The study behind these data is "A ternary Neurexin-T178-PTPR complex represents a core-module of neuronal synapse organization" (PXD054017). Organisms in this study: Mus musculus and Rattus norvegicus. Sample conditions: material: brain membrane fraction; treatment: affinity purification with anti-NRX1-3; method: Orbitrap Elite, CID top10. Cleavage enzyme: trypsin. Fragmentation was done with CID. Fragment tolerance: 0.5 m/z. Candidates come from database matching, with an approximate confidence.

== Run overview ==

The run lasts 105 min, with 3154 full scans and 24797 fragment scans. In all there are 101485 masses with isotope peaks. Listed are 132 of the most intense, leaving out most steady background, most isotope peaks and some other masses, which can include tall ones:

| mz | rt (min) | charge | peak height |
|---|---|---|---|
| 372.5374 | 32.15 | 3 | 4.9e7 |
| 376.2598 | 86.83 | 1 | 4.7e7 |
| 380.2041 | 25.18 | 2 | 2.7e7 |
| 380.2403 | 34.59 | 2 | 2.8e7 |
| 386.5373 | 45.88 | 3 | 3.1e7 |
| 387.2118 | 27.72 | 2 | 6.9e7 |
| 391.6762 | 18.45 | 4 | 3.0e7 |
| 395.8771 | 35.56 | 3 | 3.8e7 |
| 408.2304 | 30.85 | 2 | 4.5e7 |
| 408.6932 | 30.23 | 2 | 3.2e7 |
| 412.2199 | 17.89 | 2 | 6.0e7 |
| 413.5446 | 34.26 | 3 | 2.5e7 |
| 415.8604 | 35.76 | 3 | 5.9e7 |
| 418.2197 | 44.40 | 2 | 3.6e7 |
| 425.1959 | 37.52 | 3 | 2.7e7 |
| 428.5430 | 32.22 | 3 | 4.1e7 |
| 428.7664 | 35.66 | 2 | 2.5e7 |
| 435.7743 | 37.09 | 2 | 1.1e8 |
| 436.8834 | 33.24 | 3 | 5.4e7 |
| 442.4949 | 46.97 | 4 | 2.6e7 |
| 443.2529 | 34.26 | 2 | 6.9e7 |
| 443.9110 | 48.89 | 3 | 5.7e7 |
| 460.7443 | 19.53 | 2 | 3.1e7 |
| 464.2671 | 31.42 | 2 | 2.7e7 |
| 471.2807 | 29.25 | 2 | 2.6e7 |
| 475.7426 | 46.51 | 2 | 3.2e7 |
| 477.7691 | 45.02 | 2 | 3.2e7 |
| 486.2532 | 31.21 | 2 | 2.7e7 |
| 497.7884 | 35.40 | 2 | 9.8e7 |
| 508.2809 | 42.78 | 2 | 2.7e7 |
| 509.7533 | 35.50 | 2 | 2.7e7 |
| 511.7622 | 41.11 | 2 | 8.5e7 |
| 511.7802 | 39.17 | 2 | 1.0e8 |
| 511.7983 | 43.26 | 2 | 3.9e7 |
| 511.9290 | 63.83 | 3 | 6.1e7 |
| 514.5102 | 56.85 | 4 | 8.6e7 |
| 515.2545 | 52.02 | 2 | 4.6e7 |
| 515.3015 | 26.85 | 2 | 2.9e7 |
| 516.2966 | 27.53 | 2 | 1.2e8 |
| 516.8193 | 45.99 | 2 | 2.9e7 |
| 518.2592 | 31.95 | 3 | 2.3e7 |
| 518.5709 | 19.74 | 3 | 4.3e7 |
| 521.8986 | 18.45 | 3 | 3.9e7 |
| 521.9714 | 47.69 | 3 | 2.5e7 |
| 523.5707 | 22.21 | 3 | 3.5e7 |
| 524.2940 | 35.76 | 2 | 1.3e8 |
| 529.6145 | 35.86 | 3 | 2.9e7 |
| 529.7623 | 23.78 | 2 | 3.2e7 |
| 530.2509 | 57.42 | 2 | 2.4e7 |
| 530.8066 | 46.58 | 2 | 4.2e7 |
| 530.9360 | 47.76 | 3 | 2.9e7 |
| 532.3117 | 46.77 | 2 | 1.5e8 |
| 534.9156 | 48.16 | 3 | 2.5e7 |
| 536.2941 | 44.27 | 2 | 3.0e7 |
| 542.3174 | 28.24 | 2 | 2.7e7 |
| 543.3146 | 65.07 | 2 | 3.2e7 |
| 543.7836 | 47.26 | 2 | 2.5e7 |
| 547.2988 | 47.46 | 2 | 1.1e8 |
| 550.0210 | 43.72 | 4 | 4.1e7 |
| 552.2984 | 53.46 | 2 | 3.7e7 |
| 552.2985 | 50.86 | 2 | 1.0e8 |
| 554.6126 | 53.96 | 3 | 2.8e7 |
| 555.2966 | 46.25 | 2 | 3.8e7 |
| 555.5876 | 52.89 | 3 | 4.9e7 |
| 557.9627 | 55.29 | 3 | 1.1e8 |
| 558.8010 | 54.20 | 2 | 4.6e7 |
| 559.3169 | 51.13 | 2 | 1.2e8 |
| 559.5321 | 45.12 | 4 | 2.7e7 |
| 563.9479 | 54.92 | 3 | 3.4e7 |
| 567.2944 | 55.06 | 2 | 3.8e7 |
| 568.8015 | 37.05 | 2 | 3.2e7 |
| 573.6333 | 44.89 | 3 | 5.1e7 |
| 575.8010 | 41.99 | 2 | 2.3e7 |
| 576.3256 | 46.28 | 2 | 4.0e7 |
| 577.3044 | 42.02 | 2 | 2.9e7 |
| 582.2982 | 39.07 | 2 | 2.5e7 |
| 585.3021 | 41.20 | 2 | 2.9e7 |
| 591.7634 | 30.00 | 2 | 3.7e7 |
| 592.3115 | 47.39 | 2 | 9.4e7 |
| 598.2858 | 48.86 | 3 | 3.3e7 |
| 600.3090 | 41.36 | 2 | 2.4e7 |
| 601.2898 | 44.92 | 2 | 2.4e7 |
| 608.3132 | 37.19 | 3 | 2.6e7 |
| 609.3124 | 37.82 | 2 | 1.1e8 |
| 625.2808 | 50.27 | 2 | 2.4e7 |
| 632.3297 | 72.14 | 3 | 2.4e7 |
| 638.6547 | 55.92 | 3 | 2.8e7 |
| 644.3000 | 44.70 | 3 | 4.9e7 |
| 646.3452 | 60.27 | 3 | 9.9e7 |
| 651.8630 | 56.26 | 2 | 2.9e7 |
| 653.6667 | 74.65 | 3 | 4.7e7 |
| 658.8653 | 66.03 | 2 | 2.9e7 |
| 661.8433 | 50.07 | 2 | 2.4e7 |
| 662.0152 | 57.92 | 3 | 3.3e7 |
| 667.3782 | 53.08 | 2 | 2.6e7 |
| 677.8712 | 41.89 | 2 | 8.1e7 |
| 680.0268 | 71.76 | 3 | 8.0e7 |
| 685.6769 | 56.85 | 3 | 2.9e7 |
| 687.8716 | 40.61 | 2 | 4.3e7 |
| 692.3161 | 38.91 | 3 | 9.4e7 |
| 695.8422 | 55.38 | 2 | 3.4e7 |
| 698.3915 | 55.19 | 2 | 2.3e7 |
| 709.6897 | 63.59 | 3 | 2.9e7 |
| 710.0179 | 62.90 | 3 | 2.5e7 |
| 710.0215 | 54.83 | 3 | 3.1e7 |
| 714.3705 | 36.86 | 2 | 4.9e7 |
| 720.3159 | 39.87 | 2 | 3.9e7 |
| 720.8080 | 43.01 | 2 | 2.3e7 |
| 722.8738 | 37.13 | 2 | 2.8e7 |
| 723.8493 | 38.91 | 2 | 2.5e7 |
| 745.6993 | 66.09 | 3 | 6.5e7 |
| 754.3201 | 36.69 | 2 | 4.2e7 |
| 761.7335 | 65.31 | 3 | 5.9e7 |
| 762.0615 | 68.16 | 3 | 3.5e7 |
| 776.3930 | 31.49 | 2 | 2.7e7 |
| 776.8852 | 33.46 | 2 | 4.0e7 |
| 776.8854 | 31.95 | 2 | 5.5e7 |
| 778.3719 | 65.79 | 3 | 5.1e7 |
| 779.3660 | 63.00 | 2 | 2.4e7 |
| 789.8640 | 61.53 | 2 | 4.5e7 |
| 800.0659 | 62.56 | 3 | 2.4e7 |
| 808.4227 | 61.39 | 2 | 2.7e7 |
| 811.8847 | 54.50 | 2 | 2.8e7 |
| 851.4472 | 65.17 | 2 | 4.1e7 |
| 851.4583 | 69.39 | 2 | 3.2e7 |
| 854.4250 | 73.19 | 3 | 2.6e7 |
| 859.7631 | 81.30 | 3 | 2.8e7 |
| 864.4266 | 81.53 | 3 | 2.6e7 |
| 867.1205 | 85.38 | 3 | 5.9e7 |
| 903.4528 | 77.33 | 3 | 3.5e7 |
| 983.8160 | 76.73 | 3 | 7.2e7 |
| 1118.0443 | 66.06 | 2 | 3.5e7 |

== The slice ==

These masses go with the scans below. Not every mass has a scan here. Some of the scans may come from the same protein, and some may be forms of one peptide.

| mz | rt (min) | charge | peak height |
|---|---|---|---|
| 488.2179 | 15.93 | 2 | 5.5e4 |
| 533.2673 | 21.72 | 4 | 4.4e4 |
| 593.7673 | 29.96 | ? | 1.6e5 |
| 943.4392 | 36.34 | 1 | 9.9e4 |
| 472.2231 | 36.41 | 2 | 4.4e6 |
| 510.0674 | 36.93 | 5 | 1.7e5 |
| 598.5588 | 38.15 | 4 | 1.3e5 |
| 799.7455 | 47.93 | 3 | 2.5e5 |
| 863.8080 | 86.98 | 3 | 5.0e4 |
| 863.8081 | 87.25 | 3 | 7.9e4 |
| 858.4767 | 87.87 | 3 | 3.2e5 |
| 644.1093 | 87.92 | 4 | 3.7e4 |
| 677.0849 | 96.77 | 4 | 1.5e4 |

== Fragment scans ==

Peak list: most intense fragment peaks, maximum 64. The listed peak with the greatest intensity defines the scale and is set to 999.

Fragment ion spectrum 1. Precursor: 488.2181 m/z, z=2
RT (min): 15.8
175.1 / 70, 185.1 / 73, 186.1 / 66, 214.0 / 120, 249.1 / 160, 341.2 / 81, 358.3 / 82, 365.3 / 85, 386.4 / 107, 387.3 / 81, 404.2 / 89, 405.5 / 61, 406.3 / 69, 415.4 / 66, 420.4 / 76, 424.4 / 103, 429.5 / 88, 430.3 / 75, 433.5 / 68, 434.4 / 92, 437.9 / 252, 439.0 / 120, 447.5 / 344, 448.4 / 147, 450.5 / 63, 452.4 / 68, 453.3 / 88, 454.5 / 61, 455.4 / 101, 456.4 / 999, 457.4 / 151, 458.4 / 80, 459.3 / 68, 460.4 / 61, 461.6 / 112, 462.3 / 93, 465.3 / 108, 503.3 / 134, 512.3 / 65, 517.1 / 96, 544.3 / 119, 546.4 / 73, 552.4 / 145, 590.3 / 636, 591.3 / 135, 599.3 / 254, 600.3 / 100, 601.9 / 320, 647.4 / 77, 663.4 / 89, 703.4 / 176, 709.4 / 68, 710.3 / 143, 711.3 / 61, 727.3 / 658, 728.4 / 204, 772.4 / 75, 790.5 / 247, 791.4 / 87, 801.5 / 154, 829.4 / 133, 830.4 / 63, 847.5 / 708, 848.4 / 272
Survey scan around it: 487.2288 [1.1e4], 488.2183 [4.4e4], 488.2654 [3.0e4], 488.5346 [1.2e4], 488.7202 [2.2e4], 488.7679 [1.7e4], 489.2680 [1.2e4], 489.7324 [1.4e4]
Ion assignments:
m/z 365.3: y3+ +FAK
m/z 512.3: y4+ +M[+15.9949]
m/z 599.3: y5+ +S
m/z 727.3: y6+ +Q
m/z 437.9: y7++ +M[+15.9949]
m/z 249.1: b2+ +TM[+15.9949]
m/z 829.4: b7+
m/z 709.4: y6-H2O+
m/z 710.3: y6-NH3+
m/z 600.3: y5+ 13C
m/z 711.3: y6-NH3+ 13C
m/z 728.4: y6+ 13C
m/z 830.4: b7+ 13C
Candidate peptides:
1. TM[+15.9949]QSM[+15.9949]FAK, 0.99

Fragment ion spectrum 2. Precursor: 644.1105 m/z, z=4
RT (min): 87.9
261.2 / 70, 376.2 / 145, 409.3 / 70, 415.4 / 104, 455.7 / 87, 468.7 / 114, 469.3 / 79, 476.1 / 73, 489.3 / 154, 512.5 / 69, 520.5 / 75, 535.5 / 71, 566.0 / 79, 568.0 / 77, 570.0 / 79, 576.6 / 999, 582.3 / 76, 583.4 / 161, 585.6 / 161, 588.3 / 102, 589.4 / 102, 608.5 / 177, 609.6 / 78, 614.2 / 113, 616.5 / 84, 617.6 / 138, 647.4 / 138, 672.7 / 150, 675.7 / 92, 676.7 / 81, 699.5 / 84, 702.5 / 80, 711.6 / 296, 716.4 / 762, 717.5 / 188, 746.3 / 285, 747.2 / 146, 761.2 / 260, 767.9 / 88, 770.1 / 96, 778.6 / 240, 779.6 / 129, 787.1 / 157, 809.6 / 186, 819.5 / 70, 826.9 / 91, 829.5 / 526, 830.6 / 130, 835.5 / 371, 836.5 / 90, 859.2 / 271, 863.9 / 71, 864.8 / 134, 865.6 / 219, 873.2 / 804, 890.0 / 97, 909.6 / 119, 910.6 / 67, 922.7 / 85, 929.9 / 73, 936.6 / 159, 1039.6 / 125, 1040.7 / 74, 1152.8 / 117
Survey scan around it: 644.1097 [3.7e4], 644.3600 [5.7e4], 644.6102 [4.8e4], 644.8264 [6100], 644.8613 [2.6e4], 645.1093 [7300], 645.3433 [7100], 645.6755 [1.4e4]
Ion assignments:
m/z 261.2: y2+ +NK
m/z 376.2: y3+ +D
m/z 489.3: y4+ +L
m/z 576.6: y5+ +S
m/z 647.4: y6+ +A
m/z 778.6: y7+ +M
m/z 835.5: y8+ +G
m/z 936.6: y9+ +T
m/z 711.6: y14++
m/z 767.9: y15++ +I
m/z 873.2: y17++ +PL
m/z 929.9: y18++ +L
m/z 716.4: b6+
m/z 829.5: b7+ +L
m/z 1039.6: b9+ +PL
m/z 520.5: b9++
m/z 1152.8: b10+ +I
m/z 770.1: b14++
m/z 819.5: b15++ +V
m/z 699.5: b6-NH3+
m/z 909.6: b8-NH3+
m/z 761.2: b14-H2O++
m/z 717.5: b6+ 13C
m/z 779.6: y7+ 13C
m/z 830.6: b7+ 13C
m/z 836.5: y8+ 13C
m/z 910.6: b8-NH3+ 13C
m/z 1040.7: b9+ 13C
Candidate peptides:
1. MLQMLVLPLIVSSLVTGMASLDNK, 0.99

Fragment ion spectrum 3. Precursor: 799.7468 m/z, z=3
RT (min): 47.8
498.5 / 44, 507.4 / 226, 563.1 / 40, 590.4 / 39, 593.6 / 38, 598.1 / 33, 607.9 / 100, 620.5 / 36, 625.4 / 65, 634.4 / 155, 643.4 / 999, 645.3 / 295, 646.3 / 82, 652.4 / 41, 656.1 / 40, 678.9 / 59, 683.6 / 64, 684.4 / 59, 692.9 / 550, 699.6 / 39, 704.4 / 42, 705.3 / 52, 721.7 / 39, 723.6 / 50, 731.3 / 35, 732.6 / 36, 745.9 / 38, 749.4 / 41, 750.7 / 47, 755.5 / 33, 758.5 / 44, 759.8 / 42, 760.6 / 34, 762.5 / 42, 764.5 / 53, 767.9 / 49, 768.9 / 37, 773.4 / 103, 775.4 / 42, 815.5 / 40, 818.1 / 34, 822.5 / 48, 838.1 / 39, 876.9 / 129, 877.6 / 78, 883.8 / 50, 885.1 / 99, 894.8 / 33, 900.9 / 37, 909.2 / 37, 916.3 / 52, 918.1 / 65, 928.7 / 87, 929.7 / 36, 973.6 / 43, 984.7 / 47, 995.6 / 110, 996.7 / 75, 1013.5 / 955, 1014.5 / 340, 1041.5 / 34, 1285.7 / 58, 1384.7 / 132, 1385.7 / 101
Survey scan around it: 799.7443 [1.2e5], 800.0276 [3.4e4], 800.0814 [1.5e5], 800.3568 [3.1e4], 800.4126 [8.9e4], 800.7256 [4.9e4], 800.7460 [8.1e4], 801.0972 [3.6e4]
Ion assignments:
m/z 645.3: y6+
m/z 758.5: y7+ +I
m/z 815.5: y8+ +G
m/z 1013.5: y10+ +PT
m/z 507.4: y10++
m/z 918.1: y18++
m/z 973.6: b9+
m/z 607.9: b11++ +LQ
m/z 1285.7: b12+ +A
m/z 643.4: b12++
m/z 1384.7: b13+ +V
m/z 692.9: b13++
m/z 876.9: b17++
m/z 634.4: b12-H2O++
m/z 995.6: b20-H2O++ or y10-H2O+
m/z 646.3: y6+ 13C
m/z 1014.5: y10+ 13C
m/z 1385.7: b13+ 13C
Candidate peptides:
1. VTTSC[+71.0371]PQQGLQAVPTGIPASSQR, 0.35

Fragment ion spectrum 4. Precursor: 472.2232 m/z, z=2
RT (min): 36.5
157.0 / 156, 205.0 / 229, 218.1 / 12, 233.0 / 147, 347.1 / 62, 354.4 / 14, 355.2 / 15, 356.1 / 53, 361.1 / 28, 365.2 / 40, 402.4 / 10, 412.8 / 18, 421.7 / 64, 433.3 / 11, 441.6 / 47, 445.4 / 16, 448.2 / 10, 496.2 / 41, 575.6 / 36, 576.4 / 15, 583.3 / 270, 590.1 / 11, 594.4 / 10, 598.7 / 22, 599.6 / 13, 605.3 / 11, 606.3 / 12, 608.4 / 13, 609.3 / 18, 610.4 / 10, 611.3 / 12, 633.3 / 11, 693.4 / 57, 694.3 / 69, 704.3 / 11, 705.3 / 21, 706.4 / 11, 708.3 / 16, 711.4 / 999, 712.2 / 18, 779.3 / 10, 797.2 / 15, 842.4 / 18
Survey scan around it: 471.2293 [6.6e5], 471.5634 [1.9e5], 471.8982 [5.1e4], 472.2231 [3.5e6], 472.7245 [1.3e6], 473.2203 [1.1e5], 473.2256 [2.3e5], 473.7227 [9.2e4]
Ion assignments:
m/z 365.2: y3+ +FAK
m/z 496.2: y4+ +M
m/z 583.3: y5+ +S
m/z 711.4: y6+ +Q
m/z 356.1: y6++
m/z 421.7: y7++ +M
m/z 233.0: b2+ +TM
m/z 361.1: b3+ +Q
m/z 693.4: y6-H2O+
m/z 694.3: y6-NH3+
m/z 205.0: a2+
m/z 712.2: y6+ 13C
Candidate peptides:
1. TMQSMFAK, 0.99

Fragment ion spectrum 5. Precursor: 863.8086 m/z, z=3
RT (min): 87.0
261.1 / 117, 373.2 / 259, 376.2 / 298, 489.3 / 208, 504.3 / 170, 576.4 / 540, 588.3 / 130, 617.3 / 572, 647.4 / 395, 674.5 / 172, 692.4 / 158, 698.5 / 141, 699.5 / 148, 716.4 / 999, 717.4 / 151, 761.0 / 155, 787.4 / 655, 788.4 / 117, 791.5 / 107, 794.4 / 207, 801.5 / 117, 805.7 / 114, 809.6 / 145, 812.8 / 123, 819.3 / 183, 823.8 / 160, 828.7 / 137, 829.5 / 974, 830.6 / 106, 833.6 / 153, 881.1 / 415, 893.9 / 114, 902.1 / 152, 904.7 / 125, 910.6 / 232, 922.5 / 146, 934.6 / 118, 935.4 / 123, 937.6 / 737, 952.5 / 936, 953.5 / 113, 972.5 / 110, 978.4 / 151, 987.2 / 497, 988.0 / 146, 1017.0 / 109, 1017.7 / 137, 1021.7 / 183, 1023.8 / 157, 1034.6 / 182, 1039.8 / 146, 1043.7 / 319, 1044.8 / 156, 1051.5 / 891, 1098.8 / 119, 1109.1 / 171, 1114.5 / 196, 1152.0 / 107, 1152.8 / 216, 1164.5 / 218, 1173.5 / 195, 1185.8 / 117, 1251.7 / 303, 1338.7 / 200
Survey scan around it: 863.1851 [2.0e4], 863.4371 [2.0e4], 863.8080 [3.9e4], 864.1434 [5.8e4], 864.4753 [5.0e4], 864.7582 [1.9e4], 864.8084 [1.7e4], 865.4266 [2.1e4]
Compared with scan 2, the neutral mass is about 15.99 Da heavier. Recurring here: scan 2's b7+, b9+, b10+, y2+, y3+, y4+, y5+ and y6+. Moved by the same mass, divided by the ion's charge: that scan's y7+ to 794.4, y9+ to 952.5, y17++ to 881.1, y18++ to 937.6.
Ion assignments:
m/z 261.1: y2+ +NK
m/z 376.2: y3+ +D
m/z 489.3: y4+ +L
m/z 576.4: y5+ +S
m/z 647.4: y6+ +A
m/z 794.4: y7+ +M[+15.9949]
m/z 952.5: y9+ +TG
m/z 1051.5: y10+ +V
m/z 1164.5: y11+ +L
m/z 881.1: y17++
m/z 937.6: y18++ +L
m/z 987.2: y19++ +V
m/z 1043.7: y20++ +L
m/z 1109.1: y21++ +M
m/z 1173.5: y22++ +Q
m/z 373.2: b3+ +MLQ
m/z 504.3: b4+ +M
m/z 617.3: b5+ +L
m/z 716.4: b6+ +V
m/z 829.5: b7+ +L
m/z 1039.8: b9+ +PL
m/z 1152.8: b10+ +I
m/z 972.5: b18++
m/z 935.4: y9-NH3+
m/z 699.5: b6-NH3+
m/z 1021.7: b9-H2O+
m/z 761.0: b14-H2O++
m/z 1098.8: b21-H2O++
m/z 801.5: a7+
m/z 1034.6: y10-NH3+ or y20-H2O++
m/z 1251.7: y12+ or b11+
m/z 1338.7: y13+ or b12+
m/z 717.4: b6+ 13C
m/z 830.6: b7+ 13C
m/z 953.5: y9+ 13C
Candidate peptides:
1. MLQMLVLPLIVSSLVTGM[+15.9949]ASLDNK, 0.99

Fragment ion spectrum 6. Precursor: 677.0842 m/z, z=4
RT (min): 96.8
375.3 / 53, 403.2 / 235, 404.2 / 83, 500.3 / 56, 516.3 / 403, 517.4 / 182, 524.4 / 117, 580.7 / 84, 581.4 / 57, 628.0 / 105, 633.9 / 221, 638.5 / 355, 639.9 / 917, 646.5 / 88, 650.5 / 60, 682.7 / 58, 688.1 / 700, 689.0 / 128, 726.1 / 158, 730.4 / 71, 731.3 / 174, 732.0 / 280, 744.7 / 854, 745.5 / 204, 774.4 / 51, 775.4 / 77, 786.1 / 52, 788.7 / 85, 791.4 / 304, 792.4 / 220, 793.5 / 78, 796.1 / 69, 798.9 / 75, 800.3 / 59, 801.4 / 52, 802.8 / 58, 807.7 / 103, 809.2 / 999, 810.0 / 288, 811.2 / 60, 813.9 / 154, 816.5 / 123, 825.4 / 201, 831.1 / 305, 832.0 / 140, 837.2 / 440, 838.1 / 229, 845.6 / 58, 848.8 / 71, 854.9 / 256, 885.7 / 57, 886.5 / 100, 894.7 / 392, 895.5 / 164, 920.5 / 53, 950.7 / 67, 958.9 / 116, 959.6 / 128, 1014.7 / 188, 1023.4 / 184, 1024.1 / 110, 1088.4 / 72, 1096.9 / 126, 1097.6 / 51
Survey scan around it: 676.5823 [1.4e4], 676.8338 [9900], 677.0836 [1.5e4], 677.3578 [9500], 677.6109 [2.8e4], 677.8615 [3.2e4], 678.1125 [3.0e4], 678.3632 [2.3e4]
Ion assignments:
m/z 774.4: y6+
m/z 845.6: y7+ +A
m/z 744.7: y12++
m/z 516.3: y13+++ +G
m/z 809.2: y14++ +A
m/z 837.2: y15++ +G
m/z 894.7: y16++ +N[+0.9840]
m/z 959.6: y17++ +E
m/z 580.7: b11++
Candidate peptides:
1. ENLDTSKEN[+0.9840]GAGQIC[+57.0215]ELADTLNRR, 0.40
2. ENLDTSKENGAGQIC[+57.0215]ELADTLNRR as its M+1 isotope, 0.25

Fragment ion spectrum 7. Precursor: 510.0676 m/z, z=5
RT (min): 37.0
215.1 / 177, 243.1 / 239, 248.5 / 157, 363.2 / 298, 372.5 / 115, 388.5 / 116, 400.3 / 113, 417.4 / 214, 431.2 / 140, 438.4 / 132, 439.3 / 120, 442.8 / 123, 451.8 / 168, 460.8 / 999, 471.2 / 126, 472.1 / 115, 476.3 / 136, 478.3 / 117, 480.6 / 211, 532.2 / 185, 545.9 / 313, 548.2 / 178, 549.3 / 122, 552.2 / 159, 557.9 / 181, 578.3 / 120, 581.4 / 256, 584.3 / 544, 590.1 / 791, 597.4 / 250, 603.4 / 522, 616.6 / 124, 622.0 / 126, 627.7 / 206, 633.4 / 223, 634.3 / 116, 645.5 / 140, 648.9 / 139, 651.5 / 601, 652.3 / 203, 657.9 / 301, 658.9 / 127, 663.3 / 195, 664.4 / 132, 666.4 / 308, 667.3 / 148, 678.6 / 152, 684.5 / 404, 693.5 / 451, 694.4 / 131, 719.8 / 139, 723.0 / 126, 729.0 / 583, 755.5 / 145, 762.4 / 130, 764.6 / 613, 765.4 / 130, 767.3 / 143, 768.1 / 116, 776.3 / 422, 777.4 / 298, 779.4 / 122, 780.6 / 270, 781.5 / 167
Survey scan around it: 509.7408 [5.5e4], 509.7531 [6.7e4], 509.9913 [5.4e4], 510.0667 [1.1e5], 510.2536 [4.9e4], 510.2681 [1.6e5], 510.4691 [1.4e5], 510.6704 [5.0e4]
Ion assignments:
m/z 431.2: y4+
m/z 532.2: y5+ +T
m/z 633.4: y6+ +T
m/z 762.4: y7+ +E
m/z 460.8: y9++ +SA
m/z 545.9: y11++ +AV
m/z 581.4: y12++ +A
m/z 767.3: y16++
m/z 590.1: y18+++ +PH
m/z 651.5: y20+++ +AL
m/z 666.4: b6+
m/z 779.4: b7+ +L
m/z 657.9: b12++
m/z 693.5: b13++ +A
m/z 729.0: b14++ +A
m/z 764.6: b15++ +A
m/z 363.2: b3-H2O+
m/z 478.3: b4-H2O+ or y15+++
m/z 557.9: b10++ or y17+++
m/z 684.5: y21+++ or b13-H2O++
m/z 634.3: y6+ 13C
m/z 667.3: b6+ 13C
Candidate peptides:
1. RHSDVALPHTEAAAAVSAETTAGKR, 0.99

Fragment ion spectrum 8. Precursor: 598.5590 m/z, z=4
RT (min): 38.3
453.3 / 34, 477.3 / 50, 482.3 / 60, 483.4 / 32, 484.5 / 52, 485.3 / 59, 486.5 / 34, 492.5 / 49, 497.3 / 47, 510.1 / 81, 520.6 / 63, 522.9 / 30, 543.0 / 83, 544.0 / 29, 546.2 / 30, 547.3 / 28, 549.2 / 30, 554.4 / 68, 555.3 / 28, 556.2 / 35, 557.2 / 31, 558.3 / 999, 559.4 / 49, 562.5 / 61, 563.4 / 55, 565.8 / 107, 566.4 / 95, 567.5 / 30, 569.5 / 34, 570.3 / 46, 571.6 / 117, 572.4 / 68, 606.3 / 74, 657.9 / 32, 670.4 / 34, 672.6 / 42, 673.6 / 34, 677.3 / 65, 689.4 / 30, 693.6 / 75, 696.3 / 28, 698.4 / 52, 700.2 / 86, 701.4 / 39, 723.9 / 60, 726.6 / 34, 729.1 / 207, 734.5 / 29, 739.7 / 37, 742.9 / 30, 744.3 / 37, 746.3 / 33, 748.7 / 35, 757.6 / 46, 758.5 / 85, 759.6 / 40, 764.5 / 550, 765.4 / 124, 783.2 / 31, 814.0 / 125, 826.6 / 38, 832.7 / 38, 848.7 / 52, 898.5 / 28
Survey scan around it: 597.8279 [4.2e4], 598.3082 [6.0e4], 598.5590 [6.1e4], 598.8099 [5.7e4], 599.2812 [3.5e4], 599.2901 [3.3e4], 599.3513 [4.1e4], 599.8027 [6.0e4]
Ion assignments:
m/z 477.3: y5+
m/z 606.3: y6+ +E
m/z 677.3: y7+ +A
m/z 729.1: b14++
m/z 510.1: b15+++ +A
m/z 814.0: b16++ +V
m/z 543.0: b16+++
m/z 764.5: y8+ or b15++
Candidate peptides:
1. RHSDVALPHTEAAAAVSAETTAGK as its M+1 isotope, 0.99

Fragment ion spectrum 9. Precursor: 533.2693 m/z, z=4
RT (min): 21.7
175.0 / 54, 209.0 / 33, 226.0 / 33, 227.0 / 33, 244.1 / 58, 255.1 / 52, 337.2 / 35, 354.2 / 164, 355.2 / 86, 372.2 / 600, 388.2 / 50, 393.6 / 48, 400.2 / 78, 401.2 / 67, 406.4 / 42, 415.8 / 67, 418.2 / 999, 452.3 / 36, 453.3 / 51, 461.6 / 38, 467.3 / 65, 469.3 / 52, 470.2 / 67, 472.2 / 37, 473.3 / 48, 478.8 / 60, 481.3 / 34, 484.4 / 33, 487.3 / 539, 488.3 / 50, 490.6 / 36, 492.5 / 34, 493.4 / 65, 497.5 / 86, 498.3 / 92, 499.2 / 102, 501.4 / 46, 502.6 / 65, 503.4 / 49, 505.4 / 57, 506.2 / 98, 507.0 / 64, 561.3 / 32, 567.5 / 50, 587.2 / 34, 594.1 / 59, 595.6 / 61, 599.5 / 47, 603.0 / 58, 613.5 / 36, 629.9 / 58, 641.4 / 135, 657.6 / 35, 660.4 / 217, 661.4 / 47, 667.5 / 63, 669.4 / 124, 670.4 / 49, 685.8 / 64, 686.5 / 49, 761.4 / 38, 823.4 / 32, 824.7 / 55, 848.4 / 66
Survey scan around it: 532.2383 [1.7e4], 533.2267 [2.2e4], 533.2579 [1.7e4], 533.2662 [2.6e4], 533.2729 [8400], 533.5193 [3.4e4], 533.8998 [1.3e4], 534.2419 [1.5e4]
Ion assignments:
m/z 372.2: y3+ +PQK
m/z 669.4: y6+ +PSL
m/z 499.2: y9++ +AEK
m/z 641.4: y18+++
m/z 209.0: b2+ +AH
m/z 354.2: y3-H2O+
m/z 670.4: y6+ 13C
Candidate peptides:
1. AHHHGGYGSTQAEKPSLPQK, 0.99

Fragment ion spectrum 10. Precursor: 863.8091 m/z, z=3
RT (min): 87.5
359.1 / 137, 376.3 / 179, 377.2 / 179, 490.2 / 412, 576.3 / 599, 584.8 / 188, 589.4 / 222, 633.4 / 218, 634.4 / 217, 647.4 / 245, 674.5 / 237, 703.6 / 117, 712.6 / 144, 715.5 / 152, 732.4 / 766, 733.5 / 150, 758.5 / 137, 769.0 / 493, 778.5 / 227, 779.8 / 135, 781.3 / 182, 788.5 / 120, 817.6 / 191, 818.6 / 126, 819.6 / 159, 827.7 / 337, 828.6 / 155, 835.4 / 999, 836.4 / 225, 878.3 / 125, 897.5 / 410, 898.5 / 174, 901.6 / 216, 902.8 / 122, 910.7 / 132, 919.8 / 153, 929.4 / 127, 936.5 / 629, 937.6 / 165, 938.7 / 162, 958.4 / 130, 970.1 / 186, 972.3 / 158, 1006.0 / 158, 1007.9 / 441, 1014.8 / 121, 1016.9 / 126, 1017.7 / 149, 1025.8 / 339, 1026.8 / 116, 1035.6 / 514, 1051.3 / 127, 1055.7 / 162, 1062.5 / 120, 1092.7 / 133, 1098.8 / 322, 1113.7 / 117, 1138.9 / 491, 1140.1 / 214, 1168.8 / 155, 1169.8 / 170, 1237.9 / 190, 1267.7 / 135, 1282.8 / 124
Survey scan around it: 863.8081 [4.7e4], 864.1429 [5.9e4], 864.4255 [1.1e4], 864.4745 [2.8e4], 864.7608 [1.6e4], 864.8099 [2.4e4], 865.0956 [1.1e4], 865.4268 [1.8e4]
Same precursor as scan 5. A modification may sit on another residue here, which would move the fragments between the two sites. The peaks in common include that scan's b18++, y3+, y5+ and y6+.
Ion assignments:
m/z 376.3: y3+ +DNK
m/z 576.3: y5+ +SL
m/z 647.4: y6+ +A
m/z 835.4: y8+ +GM
m/z 936.5: y9+ +T
m/z 1035.6: y10+ +V
m/z 633.4: b5+
m/z 732.4: b6+ +V
m/z 1055.7: b9+ +LPL
m/z 1168.8: b10+ +I
m/z 827.7: b15++
m/z 878.3: b16++ +T
m/z 972.3: b18++ +GM
m/z 1007.9: b19++ +A
m/z 1051.3: b20++ +S
m/z 712.6: b13-H2O++
m/z 769.0: b14-H2O++
m/z 897.5: b17-H2O++
m/z 1098.8: b21-H2O++
m/z 733.5: b6+ 13C
m/z 836.4: y8+ 13C
m/z 937.6: y9+ 13C
Candidate peptides:
1. MLQM[+15.9949]LVLPLIVSSLVTGMASLDNK, 0.65
2. M[+15.9949]LQMLVLPLIVSSLVTGMASLDNK, 0.35

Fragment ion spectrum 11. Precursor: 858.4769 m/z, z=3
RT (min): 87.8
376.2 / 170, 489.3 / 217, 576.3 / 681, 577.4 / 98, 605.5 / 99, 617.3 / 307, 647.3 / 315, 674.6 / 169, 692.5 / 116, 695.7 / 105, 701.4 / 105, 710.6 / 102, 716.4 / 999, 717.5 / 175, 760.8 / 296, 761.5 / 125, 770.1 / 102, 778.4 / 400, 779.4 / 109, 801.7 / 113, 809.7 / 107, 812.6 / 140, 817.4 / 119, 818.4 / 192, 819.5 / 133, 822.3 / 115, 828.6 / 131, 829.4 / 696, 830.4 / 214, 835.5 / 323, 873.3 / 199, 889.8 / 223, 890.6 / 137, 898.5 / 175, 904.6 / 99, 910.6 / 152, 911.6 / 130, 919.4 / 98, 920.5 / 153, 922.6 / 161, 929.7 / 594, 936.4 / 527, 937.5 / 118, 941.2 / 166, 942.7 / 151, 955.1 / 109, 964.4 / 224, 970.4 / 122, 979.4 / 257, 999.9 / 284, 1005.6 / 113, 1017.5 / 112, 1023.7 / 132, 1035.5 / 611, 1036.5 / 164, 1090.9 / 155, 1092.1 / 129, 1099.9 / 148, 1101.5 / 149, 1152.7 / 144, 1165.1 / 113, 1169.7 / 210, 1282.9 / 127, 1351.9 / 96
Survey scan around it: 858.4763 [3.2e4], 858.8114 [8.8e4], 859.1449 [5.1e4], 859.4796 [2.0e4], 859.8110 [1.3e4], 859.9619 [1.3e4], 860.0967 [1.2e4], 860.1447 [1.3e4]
The same neutral mass as scan 2, in a different charge state and at about the same time. The peaks in common include scan 2's y4+, y5+, y6+, y7+, y8+, y9+, y17++ and y18++.
Ion assignments:
m/z 376.2: y3+ +DNK
m/z 489.3: y4+ +L
m/z 576.3: y5+ +S
m/z 647.3: y6+ +A
m/z 778.4: y7+ +M
m/z 835.5: y8+ +G
m/z 936.4: y9+ +T
m/z 1035.5: y10+ +V
m/z 873.3: y17++
m/z 929.7: y18++ +L
m/z 979.4: y19++ +V
m/z 1165.1: y22++ +QML
m/z 617.3: b5+
m/z 716.4: b6+ +V
m/z 829.4: b7+ +L
m/z 1152.7: b10+ +PLI
m/z 770.1: b14++
m/z 999.9: b19++
m/z 1099.9: b21++ +SL
m/z 817.4: y8-H2O+
m/z 818.4: y8-NH3+
m/z 919.4: y9-NH3+
m/z 1017.5: y10-H2O+
m/z 889.8: b17-H2O++
m/z 955.1: b18-H2O++
m/z 1090.9: b21-H2O++
m/z 898.5: b17++ or a8+
m/z 577.4: y5+ 13C
m/z 717.5: b6+ 13C
m/z 779.4: y7+ 13C
m/z 830.4: b7+ 13C
m/z 937.5: y9+ 13C
m/z 1036.5: y10+ 13C
Candidate peptides:
1. MLQMLVLPLIVSSLVTGMASLDNK, 0.99

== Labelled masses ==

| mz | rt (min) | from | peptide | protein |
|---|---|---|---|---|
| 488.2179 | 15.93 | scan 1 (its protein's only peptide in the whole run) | TM[+15.9949]QSM[+15.9949]FAK | Ptprd (rests on one peptide) |
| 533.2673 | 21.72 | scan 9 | AHHHGGYGSTQAEKPSLPQK | Arhgap32 |
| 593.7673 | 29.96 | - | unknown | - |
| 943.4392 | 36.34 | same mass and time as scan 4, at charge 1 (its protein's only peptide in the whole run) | TMQSMFAK | Ptprd (rests on one peptide) |
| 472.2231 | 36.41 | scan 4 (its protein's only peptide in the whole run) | TMQSMFAK | Ptprd (rests on one peptide) |
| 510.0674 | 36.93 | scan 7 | RHSDVALPHTEAAAAVSAETTAGKR | Rims1 |
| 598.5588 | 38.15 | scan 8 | RHSDVALPHTEAAAAVSAETTAGK as its M+1 isotope | Rims1 |
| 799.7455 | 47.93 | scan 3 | VTTSC[+71.0371]PQQGLQAVPTGIPASSQR (only a guess) | Rtn4r, if the peptide is right |
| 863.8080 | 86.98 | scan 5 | MLQMLVLPLIVSSLVTGM[+15.9949]ASLDNK | Slc1a6 |
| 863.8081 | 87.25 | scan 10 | MLQM[+15.9949]LVLPLIVSSLVTGMASLDNK (site uncertain) | Slc1a6 |
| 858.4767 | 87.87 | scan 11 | MLQMLVLPLIVSSLVTGMASLDNK | Slc1a6 |
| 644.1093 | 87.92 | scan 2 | MLQMLVLPLIVSSLVTGMASLDNK | Slc1a6 |
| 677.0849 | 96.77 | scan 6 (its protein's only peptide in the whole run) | ENLDTSKEN[+0.9840]GAGQIC[+57.0215]ELADTLNRR (only a guess) | Usp32, if the peptide is right (rests on one peptide) |

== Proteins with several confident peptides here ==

- Scans 7 and 8: 2 peptides of Regulating synaptic membrane exocytosis 1 (Rims1, F6VBV0). These scans cover residues 411-435 of its 1666 residues.